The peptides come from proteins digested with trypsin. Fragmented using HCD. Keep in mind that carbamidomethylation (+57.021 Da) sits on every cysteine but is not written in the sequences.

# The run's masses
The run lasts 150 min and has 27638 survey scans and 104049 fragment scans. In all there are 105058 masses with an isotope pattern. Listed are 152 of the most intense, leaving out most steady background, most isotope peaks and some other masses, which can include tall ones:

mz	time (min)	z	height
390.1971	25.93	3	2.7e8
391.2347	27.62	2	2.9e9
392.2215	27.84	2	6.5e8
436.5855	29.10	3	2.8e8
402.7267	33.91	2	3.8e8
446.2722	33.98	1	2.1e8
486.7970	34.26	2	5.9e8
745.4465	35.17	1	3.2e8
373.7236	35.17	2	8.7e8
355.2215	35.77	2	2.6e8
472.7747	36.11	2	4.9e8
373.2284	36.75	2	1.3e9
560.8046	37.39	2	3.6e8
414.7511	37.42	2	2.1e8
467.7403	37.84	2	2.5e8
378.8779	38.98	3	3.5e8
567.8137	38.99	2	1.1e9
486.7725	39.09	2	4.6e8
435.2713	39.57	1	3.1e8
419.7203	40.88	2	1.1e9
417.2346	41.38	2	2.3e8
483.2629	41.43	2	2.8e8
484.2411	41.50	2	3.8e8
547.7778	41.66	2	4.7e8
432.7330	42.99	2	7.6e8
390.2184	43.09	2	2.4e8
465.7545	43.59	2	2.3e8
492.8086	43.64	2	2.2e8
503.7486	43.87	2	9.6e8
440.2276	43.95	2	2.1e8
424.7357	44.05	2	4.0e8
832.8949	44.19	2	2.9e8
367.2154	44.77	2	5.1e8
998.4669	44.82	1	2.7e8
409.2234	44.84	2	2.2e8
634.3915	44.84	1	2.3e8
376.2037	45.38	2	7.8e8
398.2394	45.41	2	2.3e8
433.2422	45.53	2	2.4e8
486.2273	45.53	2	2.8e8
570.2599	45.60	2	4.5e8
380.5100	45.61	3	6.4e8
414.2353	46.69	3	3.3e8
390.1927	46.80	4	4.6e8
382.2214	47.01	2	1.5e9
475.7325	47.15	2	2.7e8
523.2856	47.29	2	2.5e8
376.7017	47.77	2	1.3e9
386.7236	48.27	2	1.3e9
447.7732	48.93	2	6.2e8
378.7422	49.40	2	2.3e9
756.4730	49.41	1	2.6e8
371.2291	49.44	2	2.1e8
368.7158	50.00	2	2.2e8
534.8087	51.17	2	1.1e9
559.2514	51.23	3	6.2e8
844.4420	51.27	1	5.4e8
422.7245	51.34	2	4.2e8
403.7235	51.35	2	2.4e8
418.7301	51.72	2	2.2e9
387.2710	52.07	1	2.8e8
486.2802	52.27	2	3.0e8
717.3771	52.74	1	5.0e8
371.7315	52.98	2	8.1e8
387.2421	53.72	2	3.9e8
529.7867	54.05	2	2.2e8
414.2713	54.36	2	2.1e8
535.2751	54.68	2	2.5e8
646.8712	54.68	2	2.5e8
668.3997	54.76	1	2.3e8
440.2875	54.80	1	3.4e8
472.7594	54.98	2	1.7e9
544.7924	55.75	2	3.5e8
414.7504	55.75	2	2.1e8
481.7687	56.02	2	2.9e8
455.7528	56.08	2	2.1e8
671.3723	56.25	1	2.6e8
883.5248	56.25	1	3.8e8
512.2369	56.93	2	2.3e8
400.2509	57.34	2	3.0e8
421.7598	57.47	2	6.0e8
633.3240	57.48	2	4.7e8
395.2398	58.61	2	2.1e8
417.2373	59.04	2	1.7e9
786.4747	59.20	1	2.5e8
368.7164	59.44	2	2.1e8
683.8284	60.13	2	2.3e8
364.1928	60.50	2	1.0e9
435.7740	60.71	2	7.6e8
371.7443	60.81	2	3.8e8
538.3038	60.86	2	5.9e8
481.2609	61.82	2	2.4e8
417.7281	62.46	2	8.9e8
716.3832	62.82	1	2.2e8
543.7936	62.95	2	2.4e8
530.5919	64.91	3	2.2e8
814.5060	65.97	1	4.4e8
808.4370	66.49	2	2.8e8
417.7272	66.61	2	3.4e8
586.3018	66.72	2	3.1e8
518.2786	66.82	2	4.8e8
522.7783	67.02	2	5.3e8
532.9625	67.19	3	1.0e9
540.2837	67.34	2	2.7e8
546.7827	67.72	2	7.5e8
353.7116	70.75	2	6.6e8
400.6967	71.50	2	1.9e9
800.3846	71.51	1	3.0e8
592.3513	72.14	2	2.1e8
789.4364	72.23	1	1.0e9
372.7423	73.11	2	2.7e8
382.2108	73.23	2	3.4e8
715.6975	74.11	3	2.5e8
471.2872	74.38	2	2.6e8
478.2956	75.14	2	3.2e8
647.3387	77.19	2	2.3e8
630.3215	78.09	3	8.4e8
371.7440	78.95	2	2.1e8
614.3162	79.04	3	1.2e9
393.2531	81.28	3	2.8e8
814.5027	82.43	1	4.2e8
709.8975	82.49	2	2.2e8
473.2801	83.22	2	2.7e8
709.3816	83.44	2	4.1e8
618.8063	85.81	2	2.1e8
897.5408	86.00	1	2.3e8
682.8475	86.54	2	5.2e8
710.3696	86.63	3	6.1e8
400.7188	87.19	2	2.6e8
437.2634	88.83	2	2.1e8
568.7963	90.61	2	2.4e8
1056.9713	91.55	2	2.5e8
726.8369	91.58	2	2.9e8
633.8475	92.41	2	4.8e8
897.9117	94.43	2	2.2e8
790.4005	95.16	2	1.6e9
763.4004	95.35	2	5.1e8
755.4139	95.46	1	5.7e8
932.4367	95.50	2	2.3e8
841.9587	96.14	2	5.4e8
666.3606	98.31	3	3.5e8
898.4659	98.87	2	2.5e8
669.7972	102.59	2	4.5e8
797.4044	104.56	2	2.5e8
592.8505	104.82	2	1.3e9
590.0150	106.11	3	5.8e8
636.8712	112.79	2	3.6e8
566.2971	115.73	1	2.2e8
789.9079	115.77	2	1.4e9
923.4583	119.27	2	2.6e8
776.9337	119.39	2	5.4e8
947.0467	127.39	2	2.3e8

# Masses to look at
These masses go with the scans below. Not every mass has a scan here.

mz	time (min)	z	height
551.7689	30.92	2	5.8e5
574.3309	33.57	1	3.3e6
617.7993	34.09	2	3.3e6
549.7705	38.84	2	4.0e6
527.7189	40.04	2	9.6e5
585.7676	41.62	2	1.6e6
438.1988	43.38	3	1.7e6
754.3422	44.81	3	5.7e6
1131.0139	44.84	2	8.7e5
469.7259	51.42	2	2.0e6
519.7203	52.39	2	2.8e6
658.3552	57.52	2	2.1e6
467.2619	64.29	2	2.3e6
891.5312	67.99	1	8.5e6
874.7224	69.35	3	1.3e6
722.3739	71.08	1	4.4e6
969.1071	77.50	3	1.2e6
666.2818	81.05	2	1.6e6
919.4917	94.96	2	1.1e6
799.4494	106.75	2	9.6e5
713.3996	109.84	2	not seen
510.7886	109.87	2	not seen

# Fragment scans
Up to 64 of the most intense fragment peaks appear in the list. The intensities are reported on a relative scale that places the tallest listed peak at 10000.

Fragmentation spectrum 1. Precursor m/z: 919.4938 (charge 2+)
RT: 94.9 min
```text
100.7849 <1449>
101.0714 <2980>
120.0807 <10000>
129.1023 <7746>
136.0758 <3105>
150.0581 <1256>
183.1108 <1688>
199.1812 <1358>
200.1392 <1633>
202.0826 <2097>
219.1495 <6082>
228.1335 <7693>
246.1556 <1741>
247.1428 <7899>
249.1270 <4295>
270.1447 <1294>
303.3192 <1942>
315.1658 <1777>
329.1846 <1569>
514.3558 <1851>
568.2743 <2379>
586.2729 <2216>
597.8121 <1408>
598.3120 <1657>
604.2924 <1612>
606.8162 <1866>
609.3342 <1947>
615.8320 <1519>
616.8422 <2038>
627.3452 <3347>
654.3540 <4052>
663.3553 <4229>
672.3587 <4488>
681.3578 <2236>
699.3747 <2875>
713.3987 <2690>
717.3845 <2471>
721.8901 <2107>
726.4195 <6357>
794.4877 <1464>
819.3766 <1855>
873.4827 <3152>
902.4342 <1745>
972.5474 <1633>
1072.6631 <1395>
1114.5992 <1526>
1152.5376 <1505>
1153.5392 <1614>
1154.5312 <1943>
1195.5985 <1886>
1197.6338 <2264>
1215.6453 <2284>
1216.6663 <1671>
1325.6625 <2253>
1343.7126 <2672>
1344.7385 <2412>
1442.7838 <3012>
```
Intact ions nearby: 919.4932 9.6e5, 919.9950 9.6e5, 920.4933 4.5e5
Assignment: INSSTTIKPTATQVFVM
Confidence in the match: 99%
Lower-ranked matches: -
Fragment assignments: {"Imm-F": 120.0807, "b2": 228.1335, "b13(2+)": 672.3587, "y2": 249.1270, "b13-18(2+)": 663.3553, "b14": 1442.7838, "Imm-Q": 101.0714, "b7-18": 699.3747, "b13": 1343.7126, "b7": 717.3845, "b12": 1215.6453, "b12-18": 1197.6338, "b14(2+)": 721.8901, "y11-17(2+)": 609.3342, "b3": 315.1658, "y11-18": 1216.6663, "a2": 200.1392, "b6": 604.2924, "b11": 1114.5992, "int(PTA)": 270.1447, "y1": 150.0581}

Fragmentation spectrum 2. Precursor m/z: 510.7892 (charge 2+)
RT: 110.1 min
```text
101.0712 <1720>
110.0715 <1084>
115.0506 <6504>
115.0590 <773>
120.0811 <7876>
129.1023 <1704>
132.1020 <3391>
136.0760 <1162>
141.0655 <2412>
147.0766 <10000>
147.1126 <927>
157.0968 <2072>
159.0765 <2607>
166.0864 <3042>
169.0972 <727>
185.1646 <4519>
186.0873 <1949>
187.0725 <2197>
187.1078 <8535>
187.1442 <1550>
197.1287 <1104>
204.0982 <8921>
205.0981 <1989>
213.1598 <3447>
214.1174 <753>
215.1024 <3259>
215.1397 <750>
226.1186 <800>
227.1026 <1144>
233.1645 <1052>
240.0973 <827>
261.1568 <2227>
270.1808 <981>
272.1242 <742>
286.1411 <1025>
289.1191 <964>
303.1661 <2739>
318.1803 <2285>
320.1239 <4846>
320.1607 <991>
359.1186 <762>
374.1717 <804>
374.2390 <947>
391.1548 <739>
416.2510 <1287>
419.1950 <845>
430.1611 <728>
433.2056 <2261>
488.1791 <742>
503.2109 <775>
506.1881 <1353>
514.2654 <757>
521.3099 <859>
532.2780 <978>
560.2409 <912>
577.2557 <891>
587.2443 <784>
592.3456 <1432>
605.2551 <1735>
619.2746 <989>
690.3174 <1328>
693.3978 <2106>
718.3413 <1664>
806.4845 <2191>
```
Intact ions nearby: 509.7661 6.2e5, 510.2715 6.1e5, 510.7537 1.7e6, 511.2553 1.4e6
Assignment: DVLTAFLNK
Confidence in the match: 98%
Lower-ranked matches: -
Fragment assignments: {"a2": 187.1078, "Imm-F": 120.0811, "b2": 215.1024, "y2": 261.1568, "y7": 806.4845, "y6": 693.3978, "y1-18": 129.1023, "y5": 592.3456, "int(TAF)": 320.1607, "y3": 374.2390, "y1": 147.1126, "y4": 521.3099}

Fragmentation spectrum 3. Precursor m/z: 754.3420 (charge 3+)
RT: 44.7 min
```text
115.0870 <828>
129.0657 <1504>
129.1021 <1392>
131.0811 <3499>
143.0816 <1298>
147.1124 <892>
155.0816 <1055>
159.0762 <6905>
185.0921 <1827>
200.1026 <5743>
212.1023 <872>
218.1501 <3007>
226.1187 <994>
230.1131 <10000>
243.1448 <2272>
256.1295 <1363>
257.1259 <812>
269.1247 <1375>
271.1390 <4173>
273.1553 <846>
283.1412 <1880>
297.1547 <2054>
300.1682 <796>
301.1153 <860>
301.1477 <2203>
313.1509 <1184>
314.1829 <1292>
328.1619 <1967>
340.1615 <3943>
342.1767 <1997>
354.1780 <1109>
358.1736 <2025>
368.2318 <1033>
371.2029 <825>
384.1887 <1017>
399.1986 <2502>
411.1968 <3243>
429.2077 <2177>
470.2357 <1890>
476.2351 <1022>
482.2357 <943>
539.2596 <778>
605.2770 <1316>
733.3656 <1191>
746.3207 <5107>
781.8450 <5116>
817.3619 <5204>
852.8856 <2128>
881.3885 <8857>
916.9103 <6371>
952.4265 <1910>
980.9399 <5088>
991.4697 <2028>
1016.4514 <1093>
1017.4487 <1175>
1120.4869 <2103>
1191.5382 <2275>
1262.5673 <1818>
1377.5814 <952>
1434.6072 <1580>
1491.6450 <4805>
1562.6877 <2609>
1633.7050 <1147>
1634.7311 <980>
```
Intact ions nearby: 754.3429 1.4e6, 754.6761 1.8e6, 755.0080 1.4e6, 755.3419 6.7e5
Assignment: SAAAGAAGAAAGGDAAEEEKEEEAK
Confidence in the match: 99%
Lower-ranked matches: -
Fragment assignments: {"b3": 230.1131, "y18(2+)": 881.3885, "b2": 159.0762, "y19(2+)": 916.9103, "int(AAG)": 200.1026, "y16(2+)": 817.3619, "y15(2+)": 781.8450, "y14(2+)": 746.3207, "y21(2+)": 980.9399, "y14": 1491.6450, "int(AAAG)": 271.1390, "b5-18": 340.1615, "a2": 131.0811, "b6-18": 411.1968, "y2": 218.1501, "y15": 1562.6877, "y10": 1191.5382, "b4": 301.1477, "b6": 429.2077, "y17(2+)": 852.8856, "y9": 1120.4869, "y8": 991.4697, "b5": 358.1736, "y20(2+)": 952.4265, "b4-18": 283.1412, "y11": 1262.5673, "y13": 1434.6072, "int(AG)": 129.0657, "y1-18": 129.1021, "y5": 605.2770, "int(AA)": 143.0816, "y6": 733.3656, "y16": 1633.7050, "y22(2+)": 1016.4514, "y4": 476.2351, "y12": 1377.5814, "b7-18": 482.2357, "y1": 147.1124, "b3-18": 212.1023, "int(AGGD)": 301.1153, "a4": 273.1553, "int(AA-28)": 115.0870, "int(GAAG)": 257.1259, "b8-18": 539.2596}

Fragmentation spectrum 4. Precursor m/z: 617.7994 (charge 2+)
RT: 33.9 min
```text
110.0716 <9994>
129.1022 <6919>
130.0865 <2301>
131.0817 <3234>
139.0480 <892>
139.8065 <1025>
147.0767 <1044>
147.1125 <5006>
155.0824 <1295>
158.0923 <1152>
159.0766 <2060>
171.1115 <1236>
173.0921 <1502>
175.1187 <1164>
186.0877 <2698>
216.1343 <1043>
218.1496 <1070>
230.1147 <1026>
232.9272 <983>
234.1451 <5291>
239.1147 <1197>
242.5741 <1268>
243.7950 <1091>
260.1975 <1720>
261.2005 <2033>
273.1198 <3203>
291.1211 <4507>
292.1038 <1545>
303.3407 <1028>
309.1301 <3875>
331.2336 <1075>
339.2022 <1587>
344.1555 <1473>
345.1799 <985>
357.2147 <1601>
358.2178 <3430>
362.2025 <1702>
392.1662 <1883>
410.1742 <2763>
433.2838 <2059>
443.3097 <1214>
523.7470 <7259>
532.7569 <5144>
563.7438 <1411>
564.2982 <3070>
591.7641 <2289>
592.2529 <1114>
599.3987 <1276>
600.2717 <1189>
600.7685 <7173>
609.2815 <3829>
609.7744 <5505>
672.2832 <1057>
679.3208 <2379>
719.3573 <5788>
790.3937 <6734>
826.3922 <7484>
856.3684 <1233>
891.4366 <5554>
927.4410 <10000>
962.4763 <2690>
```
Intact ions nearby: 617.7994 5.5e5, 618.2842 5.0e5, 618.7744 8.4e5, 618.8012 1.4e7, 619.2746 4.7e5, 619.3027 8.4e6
Assignment: SANATAAESDVAK
Confidence in the match: 99%
Lower-ranked matches: -
Fragment assignments: {"y1-18": 129.1022, "y8": 790.3937, "y7": 719.3573, "y9": 891.4366, "y1": 147.1125, "prec-17(2+)": 609.2815, "a2": 131.0817, "b3": 273.1198, "y10": 962.4763, "y1-17": 130.0865, "b2": 159.0766, "b4": 344.1555, "y2": 218.1496}

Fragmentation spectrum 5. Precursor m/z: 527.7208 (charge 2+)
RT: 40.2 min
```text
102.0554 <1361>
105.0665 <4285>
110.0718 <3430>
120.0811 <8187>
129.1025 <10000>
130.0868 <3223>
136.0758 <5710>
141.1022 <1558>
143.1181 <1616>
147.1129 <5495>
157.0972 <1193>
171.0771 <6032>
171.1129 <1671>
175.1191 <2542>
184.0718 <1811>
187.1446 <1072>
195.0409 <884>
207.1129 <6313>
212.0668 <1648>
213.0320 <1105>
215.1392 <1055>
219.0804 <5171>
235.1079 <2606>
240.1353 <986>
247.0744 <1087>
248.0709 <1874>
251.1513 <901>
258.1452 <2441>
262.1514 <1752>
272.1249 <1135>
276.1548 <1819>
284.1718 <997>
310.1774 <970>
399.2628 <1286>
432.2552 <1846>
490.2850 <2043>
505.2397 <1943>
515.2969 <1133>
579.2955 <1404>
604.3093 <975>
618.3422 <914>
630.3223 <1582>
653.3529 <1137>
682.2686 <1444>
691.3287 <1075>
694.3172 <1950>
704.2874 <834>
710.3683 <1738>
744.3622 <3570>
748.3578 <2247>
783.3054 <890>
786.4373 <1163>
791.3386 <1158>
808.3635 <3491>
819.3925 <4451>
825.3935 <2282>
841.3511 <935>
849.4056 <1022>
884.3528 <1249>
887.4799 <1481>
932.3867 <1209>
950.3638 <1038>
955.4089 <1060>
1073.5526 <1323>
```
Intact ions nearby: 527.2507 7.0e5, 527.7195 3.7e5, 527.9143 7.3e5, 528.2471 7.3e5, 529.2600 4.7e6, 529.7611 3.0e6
Assignment: DMNDM[+15.9949]AVSR
Confidence in the match: 90%
Lower-ranked matches: -
Fragment assignments: {"a2": 219.0804, "y7-64": 744.3622, "y7": 808.3635, "y1": 175.1191, "y6": 694.3172, "y4": 432.2552, "y2": 262.1514, "y6-64": 630.3223, "y5": 579.2955, "y7-17": 791.3386, "y5-64": 515.2969, "b2": 247.0744}

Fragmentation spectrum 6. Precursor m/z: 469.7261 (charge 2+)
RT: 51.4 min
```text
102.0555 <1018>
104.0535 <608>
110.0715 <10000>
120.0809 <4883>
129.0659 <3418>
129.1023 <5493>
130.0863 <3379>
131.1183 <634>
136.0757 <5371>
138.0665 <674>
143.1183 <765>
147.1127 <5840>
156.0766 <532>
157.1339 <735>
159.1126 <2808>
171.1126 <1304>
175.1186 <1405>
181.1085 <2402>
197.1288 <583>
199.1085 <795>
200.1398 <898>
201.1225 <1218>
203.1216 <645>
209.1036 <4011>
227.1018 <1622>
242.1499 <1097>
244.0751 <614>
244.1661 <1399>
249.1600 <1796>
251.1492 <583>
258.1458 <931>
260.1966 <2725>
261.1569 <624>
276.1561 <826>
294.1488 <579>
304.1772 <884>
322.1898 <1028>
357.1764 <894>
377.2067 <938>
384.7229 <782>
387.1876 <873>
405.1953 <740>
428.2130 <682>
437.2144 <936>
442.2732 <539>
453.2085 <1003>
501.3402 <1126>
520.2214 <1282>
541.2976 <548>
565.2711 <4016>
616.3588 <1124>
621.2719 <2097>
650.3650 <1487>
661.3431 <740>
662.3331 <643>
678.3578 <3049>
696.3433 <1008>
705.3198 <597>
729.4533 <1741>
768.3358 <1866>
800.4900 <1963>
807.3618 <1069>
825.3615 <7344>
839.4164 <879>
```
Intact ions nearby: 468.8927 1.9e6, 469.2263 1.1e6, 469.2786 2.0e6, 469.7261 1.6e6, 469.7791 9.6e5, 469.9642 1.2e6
Assignment: IGFTDEEK
Confidence in the match: 99%
Lower-ranked matches: -
Fragment assignments: {"y7": 825.3615, "y1": 147.1127, "y1-18": 129.1023, "Imm-F": 120.0809, "y1-17": 130.0863, "y5": 621.2719, "y6": 768.3358, "b2": 171.1126, "y4": 520.2214, "y7-18": 807.3618, "Imm-E": 102.0555, "y2-18": 258.1458, "y3-18": 387.1876, "y2": 276.1561, "a2": 143.1183, "y3": 405.1953}
Probable second peptide in the scan: HAIDAGILK/2 at m/z 469.28, with b2 209.1036, y2 260.1966, b3 322.1898, b4 437.2144, y5 501.3402, b6 565.2711, b7 678.3578, y7 729.4533, y8 800.4900

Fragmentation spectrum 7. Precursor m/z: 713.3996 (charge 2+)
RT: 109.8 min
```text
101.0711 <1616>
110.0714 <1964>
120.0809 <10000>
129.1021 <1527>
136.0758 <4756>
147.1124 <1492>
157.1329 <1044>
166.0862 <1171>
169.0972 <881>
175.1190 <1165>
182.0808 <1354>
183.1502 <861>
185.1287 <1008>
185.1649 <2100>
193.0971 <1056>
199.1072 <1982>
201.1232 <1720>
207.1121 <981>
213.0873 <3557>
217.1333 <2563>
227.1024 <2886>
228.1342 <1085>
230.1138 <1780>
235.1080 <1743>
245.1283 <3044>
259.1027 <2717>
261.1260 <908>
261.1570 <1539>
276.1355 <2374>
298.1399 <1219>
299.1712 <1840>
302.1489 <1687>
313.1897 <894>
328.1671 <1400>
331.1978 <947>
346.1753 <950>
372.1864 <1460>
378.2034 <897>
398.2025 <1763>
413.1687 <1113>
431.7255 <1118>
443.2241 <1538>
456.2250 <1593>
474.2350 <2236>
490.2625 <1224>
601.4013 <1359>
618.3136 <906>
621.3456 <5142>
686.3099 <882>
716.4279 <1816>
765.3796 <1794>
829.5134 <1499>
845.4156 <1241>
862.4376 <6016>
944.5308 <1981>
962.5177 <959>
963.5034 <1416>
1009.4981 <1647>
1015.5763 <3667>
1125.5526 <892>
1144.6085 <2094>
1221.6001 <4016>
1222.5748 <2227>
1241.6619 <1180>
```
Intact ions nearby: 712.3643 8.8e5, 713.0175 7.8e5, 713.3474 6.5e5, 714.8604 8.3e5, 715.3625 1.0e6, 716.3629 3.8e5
Assignment: LAPEADLDSLIIR
Confidence in the match: 99%
Lower-ranked matches: -
Fragment assignments: {"y11(2+)": 621.3456, "y9": 1015.5763, "y10": 1144.6085, "y8": 944.5308, "y6": 716.4279, "y7": 829.5134, "y5": 601.4013, "y11": 1241.6619, "y1": 175.1190, "a2": 157.1329, "b2": 185.1287}

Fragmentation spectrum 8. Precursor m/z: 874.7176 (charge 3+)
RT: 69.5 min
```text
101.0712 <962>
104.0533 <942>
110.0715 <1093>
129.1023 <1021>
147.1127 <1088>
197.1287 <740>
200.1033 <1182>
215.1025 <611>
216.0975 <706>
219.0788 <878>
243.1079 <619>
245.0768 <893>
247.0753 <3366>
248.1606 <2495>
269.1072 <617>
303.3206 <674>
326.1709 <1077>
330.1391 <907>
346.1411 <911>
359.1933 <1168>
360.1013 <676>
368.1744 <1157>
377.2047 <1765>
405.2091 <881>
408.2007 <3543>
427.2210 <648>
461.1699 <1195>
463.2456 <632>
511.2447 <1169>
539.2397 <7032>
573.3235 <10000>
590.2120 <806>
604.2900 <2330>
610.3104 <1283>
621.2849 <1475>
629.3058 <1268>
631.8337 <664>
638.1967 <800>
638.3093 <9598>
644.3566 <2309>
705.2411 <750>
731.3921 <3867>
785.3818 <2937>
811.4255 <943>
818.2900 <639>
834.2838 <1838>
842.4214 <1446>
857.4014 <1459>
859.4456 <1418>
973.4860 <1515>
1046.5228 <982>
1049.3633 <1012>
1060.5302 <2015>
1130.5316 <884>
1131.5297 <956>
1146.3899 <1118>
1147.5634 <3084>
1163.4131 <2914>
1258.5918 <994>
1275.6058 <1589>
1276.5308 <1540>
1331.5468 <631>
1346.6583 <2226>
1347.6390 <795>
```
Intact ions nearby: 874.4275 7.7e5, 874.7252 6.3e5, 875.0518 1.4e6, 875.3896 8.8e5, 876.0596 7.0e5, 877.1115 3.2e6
Assignment: MDVDEDESQNIAQSSNQSAPVETK
Confidence in the match: 99%
Lower-ranked matches: -
Fragment assignments: {"y5": 573.3235, "y12(2+)": 638.3093, "y7": 731.3921, "b2": 247.0753, "y11": 1147.5634, "b10": 1163.4131, "y2": 248.1606, "y6": 644.3566, "y13": 1346.6583, "y10": 1060.5302, "b7": 834.2838, "y3": 377.2047, "y12": 1275.6058, "y9": 973.4860, "y8-17": 842.4214, "y8": 859.4456, "y12-18(2+)": 629.3058, "b4": 461.1699, "int(AQ)": 200.1033, "y3-18": 359.1933, "b10-17": 1146.3899, "y1": 147.1127, "int(PVE)": 326.1709, "y1-18": 129.1023, "b9": 1049.3633, "y12-17": 1258.5918, "Imm-Q": 101.0712, "y11-17 M+1": 1131.5297, "Imm-M": 104.0533, "b3": 346.1411, "int(SQN)": 330.1391, "int(DE)": 245.0768, "y11-17": 1130.5316, "a2": 219.0788, "b5": 590.2120, "b6": 705.2411, "int(PV)": 197.1287, "int(SQ)": 216.0975, "int(DED)": 360.1013, "int(PVET)": 427.2210, "int(QN)": 243.1079, "int(DV)": 215.1025}

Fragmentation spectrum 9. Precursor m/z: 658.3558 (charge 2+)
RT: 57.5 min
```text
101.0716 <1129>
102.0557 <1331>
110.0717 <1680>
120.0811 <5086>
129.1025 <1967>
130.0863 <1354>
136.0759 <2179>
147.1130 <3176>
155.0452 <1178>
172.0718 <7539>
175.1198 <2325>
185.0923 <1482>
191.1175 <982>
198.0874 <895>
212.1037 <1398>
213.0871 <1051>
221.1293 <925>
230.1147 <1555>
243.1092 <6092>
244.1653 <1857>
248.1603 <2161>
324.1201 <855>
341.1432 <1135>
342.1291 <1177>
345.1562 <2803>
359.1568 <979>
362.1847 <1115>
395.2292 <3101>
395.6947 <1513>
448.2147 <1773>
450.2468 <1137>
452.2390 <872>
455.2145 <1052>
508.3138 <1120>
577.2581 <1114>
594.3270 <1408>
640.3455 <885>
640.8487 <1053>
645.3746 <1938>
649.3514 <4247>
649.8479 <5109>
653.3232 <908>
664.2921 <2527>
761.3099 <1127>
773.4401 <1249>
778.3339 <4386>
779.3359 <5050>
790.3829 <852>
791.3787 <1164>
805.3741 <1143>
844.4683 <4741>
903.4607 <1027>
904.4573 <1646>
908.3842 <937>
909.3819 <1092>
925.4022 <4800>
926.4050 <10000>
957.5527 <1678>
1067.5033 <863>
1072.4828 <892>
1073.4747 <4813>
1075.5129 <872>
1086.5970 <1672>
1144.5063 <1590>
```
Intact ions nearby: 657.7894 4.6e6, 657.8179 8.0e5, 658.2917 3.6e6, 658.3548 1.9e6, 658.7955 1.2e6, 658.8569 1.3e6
Assignment: QTEIAQHIFTK
Confidence in the match: 99%
Lower-ranked matches: -
Fragment assignments: {"prec-17(2+)": 649.8479, "Imm-F": 120.0811, "y7": 844.4683, "prec-18(2+)": 649.3514, "y1": 147.1130, "y3": 395.2292, "y2": 248.1603, "y1-18": 129.1025, "y5": 645.3746, "Imm-H": 110.0717, "y8": 957.5527, "y9": 1086.5970, "b8-17": 904.4573, "b2": 230.1147, "b7-18(2+)": 395.6947, "y10(2+)": 594.3270, "b2-18": 212.1037, "y1-17": 130.0863, "Imm-E": 102.0557, "b3-17": 342.1291, "int(IAQH)": 450.2468, "b3-18": 341.1432, "a1": 101.0716, "y4": 508.3138, "b4-17": 455.2145, "b2-17": 213.0871, "b3": 359.1568, "b6-18": 653.3232, "b8-18(2+)": 452.2390, "b7-18": 790.3829}

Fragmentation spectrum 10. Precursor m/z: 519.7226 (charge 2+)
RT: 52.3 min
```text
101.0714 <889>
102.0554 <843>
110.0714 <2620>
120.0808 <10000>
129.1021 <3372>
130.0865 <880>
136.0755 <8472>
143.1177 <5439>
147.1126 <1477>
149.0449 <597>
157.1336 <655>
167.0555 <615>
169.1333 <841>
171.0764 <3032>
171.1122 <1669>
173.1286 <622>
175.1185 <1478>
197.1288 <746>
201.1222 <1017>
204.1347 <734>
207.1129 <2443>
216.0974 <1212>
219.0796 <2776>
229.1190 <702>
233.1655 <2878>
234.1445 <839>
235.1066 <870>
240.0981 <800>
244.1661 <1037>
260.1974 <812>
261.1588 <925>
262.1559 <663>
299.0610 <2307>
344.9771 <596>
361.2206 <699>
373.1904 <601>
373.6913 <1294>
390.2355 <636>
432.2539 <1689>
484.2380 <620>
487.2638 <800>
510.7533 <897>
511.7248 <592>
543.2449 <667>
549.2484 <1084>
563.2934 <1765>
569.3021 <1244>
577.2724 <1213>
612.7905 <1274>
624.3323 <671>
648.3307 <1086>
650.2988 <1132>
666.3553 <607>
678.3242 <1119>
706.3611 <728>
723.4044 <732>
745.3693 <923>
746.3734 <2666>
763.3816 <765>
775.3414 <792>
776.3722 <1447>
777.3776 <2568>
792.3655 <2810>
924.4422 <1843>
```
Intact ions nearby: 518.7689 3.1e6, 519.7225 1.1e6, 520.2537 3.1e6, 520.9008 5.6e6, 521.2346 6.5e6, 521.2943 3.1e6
Compared with scan 5, the neutral mass is about 16.00 Da lighter. Shared peaks include scan 5's y1, y2 and y4. Moved by the same mass: that scan's y5 to 563.2934, y6 to 678.3242, y7 to 792.3655.
Assignment: DMNDMAVSR
Confidence in the match: 90%
Lower-ranked matches: -
Fragment assignments: {"y7": 792.3655, "a2": 219.0796, "y5": 563.2934, "y4": 432.2539, "y1": 175.1185, "y6": 678.3242, "y7-17": 775.3414, "y3": 361.2206, "y2": 262.1559}

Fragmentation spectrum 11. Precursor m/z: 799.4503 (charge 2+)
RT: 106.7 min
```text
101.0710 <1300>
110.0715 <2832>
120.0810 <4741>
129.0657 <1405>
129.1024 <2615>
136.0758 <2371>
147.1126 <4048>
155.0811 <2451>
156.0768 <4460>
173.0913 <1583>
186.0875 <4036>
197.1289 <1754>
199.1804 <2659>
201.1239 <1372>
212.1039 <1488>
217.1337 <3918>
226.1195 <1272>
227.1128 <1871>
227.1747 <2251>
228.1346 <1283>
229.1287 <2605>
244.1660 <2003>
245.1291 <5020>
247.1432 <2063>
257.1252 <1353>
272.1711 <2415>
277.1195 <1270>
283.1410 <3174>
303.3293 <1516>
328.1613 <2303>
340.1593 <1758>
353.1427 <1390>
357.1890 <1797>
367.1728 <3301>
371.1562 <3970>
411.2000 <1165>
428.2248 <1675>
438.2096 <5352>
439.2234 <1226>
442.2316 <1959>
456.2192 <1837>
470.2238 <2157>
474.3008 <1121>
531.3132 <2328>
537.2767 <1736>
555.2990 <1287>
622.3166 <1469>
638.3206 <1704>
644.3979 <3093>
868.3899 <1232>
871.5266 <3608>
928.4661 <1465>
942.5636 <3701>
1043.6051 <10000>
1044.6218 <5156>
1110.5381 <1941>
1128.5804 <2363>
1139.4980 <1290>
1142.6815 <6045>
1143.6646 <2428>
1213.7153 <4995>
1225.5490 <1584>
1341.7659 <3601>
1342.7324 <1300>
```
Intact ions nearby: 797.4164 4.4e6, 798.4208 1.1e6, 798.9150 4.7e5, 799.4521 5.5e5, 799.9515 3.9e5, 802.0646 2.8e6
Assignment: GAGAGAAVTAAGVLGDVIK
Confidence in the match: 99%
Lower-ranked matches: -
Fragment assignments: {"y11": 1043.6051, "y12": 1142.6815, "b7-18": 438.2096, "y13": 1213.7153, "y1": 147.1126, "b3": 186.0875, "y10": 942.5636, "y9": 871.5266, "y15": 1341.7659, "b6-18": 367.1728, "y6": 644.3979, "y1-18": 129.1024, "a4": 229.1287, "int(TA-18)": 155.0811, "y5": 531.3132, "b7": 456.2192, "b8-18": 537.2767, "b9-18": 638.3206, "a7": 428.2248, "int(TA)": 173.0913, "b2": 129.0657, "int(VT)": 201.1239, "b4": 257.1252, "a2": 101.0710, "int(AGV)": 228.1346}

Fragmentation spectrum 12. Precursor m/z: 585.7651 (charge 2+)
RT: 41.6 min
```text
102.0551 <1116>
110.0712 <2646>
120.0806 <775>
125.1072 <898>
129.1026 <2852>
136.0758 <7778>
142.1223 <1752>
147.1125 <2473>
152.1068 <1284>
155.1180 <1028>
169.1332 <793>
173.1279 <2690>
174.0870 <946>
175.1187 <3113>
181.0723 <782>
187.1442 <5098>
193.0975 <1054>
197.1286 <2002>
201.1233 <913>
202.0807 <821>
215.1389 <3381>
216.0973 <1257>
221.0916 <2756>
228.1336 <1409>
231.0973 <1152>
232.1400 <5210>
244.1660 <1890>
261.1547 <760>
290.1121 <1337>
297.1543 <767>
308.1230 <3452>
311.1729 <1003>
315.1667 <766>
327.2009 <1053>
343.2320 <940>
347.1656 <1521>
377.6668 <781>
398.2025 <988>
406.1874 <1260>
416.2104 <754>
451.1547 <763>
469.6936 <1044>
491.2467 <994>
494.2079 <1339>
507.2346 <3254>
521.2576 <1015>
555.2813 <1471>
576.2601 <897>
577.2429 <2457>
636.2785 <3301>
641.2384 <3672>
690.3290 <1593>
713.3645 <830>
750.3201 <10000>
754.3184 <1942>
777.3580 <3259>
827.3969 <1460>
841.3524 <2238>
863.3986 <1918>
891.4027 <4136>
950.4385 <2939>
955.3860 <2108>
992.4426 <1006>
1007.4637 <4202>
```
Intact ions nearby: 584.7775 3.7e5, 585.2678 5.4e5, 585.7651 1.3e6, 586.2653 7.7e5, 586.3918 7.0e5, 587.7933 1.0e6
Assignment: YGSLNETCAR
Confidence in the match: 99%
Lower-ranked matches: -
Fragment assignments: {"y6": 750.3201, "Imm-Y": 136.0758, "y9": 1007.4637, "b3": 308.1230, "y5": 636.2785, "y4": 507.2346, "y1": 175.1187, "y8": 950.4385, "b2": 221.0916, "prec-17(2+)": 577.2429, "y7": 863.3986, "b3-18": 290.1121, "y3": 406.1874, "Imm-E": 102.0551, "a2": 193.0975, "int(SLN-18)": 297.1543, "int(SLN)": 315.1667}

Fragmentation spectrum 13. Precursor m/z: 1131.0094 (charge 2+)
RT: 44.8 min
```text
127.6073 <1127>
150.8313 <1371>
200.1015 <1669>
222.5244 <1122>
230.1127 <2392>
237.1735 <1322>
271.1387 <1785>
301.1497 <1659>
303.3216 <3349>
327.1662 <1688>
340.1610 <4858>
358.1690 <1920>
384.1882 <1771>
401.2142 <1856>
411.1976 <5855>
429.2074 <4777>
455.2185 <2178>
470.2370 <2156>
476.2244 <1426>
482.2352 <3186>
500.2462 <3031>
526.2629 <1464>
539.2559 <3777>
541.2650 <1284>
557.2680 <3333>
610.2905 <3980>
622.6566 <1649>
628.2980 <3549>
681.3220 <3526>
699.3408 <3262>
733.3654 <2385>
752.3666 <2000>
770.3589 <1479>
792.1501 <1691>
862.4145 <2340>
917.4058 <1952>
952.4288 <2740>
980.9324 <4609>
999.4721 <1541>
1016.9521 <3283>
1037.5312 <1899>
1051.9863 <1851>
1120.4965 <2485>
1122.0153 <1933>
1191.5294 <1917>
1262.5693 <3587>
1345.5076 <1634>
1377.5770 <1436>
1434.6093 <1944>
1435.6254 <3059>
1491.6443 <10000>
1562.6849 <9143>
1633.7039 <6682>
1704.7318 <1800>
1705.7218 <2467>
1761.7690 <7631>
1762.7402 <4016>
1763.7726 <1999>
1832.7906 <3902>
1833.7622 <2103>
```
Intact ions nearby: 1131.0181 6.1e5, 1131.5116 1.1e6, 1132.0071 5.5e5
Same neutral mass as scan 3, in a different charge state and at about the same time. Recurring here: scan 3's y11, y12, y13, y14, y15, y16, y20(2+) and y21(2+).
Assignment: SAAAGAAGAAAGGDAAEEEKEEEAK
Confidence in the match: 99%
Lower-ranked matches: -
Fragment assignments: {"y14": 1491.6443, "y15": 1562.6849, "y18": 1761.7690, "y16": 1633.7039, "b6-18": 411.1976, "b5-18": 340.1610, "b6": 429.2074, "y21(2+)": 980.9324, "b9-18": 610.2905, "y19": 1832.7906, "b8-18": 539.2559, "y11": 1262.5693, "b9": 628.2980, "b10-18": 681.3220, "b8": 557.2680, "b10": 699.3408, "b7-18": 482.2352, "b7": 500.2462, "y20(2+)": 952.4288, "y9": 1120.4965, "y17 M+1": 1705.7218, "b3": 230.1127, "y6": 733.3654, "y7": 862.4145, "b11-18": 752.3666, "y13": 1434.6093, "prec-18(2+)": 1122.0153, "b5": 358.1690, "y10": 1191.5294, "a6": 401.2142, "y23(2+)": 1051.9863, "y17": 1704.7318, "int(AAAG)": 271.1387, "int(AAG)": 200.1015, "b4": 301.1497, "y12": 1377.5770}

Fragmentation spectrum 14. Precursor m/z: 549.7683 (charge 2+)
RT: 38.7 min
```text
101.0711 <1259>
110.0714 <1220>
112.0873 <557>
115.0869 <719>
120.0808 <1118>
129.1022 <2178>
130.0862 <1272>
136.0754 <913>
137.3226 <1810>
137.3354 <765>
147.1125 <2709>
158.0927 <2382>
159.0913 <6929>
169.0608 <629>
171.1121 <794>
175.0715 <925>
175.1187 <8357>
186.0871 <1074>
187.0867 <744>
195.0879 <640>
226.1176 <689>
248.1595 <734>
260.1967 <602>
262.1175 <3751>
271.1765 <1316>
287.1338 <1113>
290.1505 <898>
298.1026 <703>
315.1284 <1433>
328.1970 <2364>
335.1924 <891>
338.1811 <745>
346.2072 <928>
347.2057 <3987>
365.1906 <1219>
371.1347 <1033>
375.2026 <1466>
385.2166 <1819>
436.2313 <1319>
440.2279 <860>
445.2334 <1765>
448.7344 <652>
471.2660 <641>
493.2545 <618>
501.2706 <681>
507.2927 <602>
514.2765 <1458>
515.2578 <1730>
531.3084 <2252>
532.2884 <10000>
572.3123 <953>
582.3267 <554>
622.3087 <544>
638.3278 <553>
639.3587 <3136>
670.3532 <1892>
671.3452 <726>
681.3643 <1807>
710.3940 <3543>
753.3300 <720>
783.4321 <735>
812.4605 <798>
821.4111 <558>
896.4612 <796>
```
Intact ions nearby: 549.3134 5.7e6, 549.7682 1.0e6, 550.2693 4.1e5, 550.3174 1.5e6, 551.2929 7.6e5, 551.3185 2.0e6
Assignment: DSWAGHVAQK
Confidence in the match: 99%
Lower-ranked matches: -
Fragment assignments: {"Imm-W": 159.0913, "y7": 710.3940, "y6": 639.3587, "y1": 147.1125, "y3-18": 328.1970, "y1-18": 129.1022, "int(HVAQ)": 436.2313, "y1-17": 130.0862, "Imm-Q": 101.0711, "Imm-H": 110.0714, "int(AGHV)": 365.1906, "b3-18": 371.1347, "y3": 346.2072, "a2": 175.0715, "y8-17(2+)": 440.2279, "y8": 896.4612, "b7": 753.3300, "y8(2+)": 448.7344, "y5": 582.3267}

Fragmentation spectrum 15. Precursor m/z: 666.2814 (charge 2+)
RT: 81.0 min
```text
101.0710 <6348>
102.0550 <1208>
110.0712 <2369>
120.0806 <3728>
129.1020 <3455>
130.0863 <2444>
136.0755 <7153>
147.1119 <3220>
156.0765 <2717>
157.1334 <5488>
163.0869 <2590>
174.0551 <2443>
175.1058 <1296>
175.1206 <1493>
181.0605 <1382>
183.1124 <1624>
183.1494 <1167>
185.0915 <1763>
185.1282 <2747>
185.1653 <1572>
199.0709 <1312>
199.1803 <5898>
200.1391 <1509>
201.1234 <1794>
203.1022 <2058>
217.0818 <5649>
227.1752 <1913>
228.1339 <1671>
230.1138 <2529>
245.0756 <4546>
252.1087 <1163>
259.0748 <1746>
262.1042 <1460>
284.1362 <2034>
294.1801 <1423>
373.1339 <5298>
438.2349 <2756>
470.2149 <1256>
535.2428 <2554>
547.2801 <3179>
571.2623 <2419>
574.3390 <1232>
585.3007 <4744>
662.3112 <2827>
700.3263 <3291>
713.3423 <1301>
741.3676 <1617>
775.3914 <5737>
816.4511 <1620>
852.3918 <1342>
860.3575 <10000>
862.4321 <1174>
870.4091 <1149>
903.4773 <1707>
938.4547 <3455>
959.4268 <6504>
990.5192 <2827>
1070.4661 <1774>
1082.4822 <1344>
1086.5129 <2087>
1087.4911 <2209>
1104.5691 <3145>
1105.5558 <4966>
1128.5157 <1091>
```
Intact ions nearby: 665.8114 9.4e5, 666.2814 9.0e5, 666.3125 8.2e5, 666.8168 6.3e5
Assignment: DEQVCDFGSFK
Confidence in the match: 99%
Lower-ranked matches: -
Fragment assignments: {"y7": 860.3575, "y8": 959.4268, "Imm-Q": 101.0710, "a2": 217.0818, "b3": 373.1339, "y5": 585.3007, "b2": 245.0756, "Imm-F": 120.0806, "y1-18": 129.1020, "y6": 700.3263, "y1": 147.1119, "y4": 438.2349, "y9-18(2+)": 535.2428, "y1-17": 130.0863, "y9": 1087.4911, "y9-17": 1070.4661, "y2": 294.1801, "Imm-E": 102.0550}

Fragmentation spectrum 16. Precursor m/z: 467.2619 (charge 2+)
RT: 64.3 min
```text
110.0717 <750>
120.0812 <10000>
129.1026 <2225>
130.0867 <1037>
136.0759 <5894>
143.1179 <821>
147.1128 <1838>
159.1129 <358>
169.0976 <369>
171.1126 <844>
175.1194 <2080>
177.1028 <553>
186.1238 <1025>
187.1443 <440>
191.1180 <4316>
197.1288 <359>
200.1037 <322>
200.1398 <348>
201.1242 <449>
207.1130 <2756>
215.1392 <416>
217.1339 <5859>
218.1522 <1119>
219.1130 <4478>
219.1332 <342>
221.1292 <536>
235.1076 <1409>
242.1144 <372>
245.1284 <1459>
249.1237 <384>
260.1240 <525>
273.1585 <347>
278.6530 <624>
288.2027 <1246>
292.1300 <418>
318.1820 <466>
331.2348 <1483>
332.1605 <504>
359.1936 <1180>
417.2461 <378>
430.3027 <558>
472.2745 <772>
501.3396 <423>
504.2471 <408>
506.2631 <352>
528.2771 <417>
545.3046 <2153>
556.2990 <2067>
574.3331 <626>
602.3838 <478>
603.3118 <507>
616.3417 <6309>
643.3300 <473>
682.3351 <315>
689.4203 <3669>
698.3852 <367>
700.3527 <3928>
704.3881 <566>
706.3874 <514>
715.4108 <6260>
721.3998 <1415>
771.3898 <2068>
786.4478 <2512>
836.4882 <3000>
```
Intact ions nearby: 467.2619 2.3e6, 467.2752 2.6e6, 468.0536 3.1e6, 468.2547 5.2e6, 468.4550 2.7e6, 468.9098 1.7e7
Assignment: FAVAQELR
Confidence in the match: 99%
Lower-ranked matches: -
Fragment assignments: {"Imm-F": 120.0812, "y5": 616.3417, "y6": 715.4108, "b2": 219.1130, "a2": 191.1180, "y7": 786.4478, "y4": 545.3046, "y1": 175.1194, "y2": 288.2027, "int(AV)": 171.1126, "int(AV-28)": 143.1179, "b3": 318.1820, "y4-17": 528.2771, "y3": 417.2461, "y6-17": 698.3852, "y4(2+)": 273.1585, "int(AQ)": 200.1037}

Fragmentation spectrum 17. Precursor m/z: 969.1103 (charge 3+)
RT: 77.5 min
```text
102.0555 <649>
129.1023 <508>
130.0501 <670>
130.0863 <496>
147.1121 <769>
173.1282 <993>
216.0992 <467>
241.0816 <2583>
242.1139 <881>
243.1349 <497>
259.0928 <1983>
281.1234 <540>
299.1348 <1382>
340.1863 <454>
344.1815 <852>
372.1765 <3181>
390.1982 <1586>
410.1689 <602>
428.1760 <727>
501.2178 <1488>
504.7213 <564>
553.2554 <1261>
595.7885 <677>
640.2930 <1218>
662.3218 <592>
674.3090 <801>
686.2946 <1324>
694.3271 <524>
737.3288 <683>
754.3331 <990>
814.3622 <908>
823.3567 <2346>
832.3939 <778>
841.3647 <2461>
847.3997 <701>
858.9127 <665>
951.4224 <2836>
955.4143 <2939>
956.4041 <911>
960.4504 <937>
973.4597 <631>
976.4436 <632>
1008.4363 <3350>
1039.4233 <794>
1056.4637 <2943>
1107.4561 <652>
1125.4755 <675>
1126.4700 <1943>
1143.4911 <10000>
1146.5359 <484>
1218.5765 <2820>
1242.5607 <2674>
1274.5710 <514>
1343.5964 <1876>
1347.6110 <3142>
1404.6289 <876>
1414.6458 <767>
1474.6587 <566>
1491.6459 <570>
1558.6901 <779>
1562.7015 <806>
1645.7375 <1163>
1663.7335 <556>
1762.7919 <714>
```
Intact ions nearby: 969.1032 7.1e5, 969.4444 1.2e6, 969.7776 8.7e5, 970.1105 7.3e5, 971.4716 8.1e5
Assignment: [+42.0106]-SELENAHQGPLEGSATVSTNSNSYNEK
Confidence in the match: 99%
Lower-ranked matches: -
Fragment assignments: {"y10": 1143.4911, "b9": 1008.4363, "b3": 372.1765, "b12": 1347.6110, "y9": 1056.4637, "y8": 955.4143, "b8": 951.4224, "b11": 1218.5765, "y11": 1242.5607, "b2-18": 241.0816, "y7": 841.3647, "b7": 823.3567, "b2": 259.0928, "y10-17": 1126.4700, "y12": 1343.5964, "y3": 390.1982, "b4": 501.2178, "b6": 686.2946, "y4": 553.2554, "y5": 640.2930, "b16-18": 1645.7375, "y6": 754.3331, "b13": 1404.6289, "a3": 344.1815, "b15": 1562.7015, "b12(2+)": 674.3090, "y9-17": 1039.4233, "y15": 1558.6901, "b16(2+)": 832.3939, "y1": 147.1121, "y13": 1414.6458, "b17": 1762.7919, "b14-18(2+)": 737.3288, "y10-18": 1125.4755, "b1": 130.0501, "a1": 102.0555, "b14": 1491.6459, "b14-17": 1474.6587, "b9(2+)": 504.7213, "b16": 1663.7335, "y1-18": 129.1023, "int(EL)": 243.1349, "y1-17": 130.0863, "int(TN)": 216.0992, "int(PLE)": 340.1863}

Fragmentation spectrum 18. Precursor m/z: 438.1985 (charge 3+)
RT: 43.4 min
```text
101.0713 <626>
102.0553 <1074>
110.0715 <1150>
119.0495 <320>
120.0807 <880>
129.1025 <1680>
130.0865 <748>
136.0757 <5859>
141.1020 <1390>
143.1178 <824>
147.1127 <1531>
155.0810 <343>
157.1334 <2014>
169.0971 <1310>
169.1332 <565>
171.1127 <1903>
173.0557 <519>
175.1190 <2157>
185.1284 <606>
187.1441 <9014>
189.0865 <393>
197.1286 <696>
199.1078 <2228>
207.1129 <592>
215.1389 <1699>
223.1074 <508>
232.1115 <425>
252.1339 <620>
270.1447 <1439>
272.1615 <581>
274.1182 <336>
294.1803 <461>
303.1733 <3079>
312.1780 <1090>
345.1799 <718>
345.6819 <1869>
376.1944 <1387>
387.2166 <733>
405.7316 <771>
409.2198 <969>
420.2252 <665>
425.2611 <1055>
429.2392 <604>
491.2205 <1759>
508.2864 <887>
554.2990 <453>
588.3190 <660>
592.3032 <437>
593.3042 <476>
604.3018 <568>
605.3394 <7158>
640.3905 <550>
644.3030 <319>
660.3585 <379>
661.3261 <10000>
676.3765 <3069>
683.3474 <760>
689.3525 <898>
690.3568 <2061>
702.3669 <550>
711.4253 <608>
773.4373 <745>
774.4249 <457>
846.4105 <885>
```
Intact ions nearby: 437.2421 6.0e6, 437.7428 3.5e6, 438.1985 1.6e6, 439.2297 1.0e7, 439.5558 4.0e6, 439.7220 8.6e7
Assignment: YSSEYEEIHR
Confidence in the match: 99%
Lower-ranked matches: -
Fragment assignments: {"Imm-Y": 136.0757, "y1": 175.1190, "Imm-H": 110.0715, "y2": 312.1780, "Imm-E": 102.0553, "y3": 425.2611, "y6": 846.4105, "y5": 683.3474, "a2": 223.1074, "y4": 554.2990}

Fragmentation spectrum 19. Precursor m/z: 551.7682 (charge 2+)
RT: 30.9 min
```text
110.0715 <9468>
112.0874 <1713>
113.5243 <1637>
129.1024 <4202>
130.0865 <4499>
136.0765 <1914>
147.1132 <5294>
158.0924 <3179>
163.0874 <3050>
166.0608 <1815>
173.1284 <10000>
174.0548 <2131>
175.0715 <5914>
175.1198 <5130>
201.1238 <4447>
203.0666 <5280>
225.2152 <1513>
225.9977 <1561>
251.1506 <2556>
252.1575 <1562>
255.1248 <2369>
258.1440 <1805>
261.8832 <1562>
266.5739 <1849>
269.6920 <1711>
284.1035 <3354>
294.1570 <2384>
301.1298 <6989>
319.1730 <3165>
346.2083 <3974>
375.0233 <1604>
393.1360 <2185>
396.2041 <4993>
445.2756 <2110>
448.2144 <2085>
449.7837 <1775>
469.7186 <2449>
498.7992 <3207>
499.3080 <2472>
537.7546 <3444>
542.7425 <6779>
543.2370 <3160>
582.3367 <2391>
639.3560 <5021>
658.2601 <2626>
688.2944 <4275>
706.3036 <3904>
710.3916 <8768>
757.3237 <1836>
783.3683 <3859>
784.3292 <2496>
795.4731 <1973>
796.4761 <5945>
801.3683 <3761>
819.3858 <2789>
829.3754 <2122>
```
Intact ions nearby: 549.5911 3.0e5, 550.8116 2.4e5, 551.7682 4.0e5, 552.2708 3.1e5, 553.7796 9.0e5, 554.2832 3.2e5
Relative to scan 14, the neutral mass is about 4.00 Da heavier. The peaks in common include that scan's y1, y3, y5, y6 and y7. Shifted by that mass: that scan's b7 to 757.3237.
Assignment: DSW[+3.9949]AGHVAQK
Confidence in the match: 90%
Lower-ranked matches: -
Fragment assignments: {"Imm-H": 110.0715, "y7": 710.3916, "a2": 175.0715, "y1": 147.1132, "b2": 203.0666, "y6": 639.3560, "y1-17": 130.0865, "y1-18": 129.1024, "y3": 346.2083, "b6": 658.2601, "y5": 582.3367, "int(GHV)": 294.1570, "b3": 393.1360, "y4": 445.2756, "b7": 757.3237, "y2-17": 258.1440}

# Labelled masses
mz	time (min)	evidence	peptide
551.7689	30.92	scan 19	DSW[+3.9949]AGHVAQK
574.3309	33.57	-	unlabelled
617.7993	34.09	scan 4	SANATAAESDVAK
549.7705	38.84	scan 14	DSWAGHVAQK
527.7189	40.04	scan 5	DMNDM[+15.9949]AVSR
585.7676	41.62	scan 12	YGSLNETCAR
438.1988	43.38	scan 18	YSSEYEEIHR
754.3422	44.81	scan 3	SAAAGAAGAAAGGDAAEEEKEEEAK
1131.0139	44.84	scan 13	SAAAGAAGAAAGGDAAEEEKEEEAK
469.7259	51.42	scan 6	IGFTDEEK
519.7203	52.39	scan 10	DMNDMAVSR
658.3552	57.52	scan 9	QTEIAQHIFTK
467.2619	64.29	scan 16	FAVAQELR
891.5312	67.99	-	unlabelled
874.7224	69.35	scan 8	MDVDEDESQNIAQSSNQSAPVETK
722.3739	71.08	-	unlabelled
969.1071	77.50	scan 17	[+42.0106]-SELENAHQGPLEGSATVSTNSNSYNEK
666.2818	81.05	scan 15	DEQVCDFGSFK
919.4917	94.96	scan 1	INSSTTIKPTATQVFVM
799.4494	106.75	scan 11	GAGAGAAVTAAGVLGDVIK
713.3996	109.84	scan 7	LAPEADLDSLIIR
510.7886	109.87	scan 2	DVLTAFLNK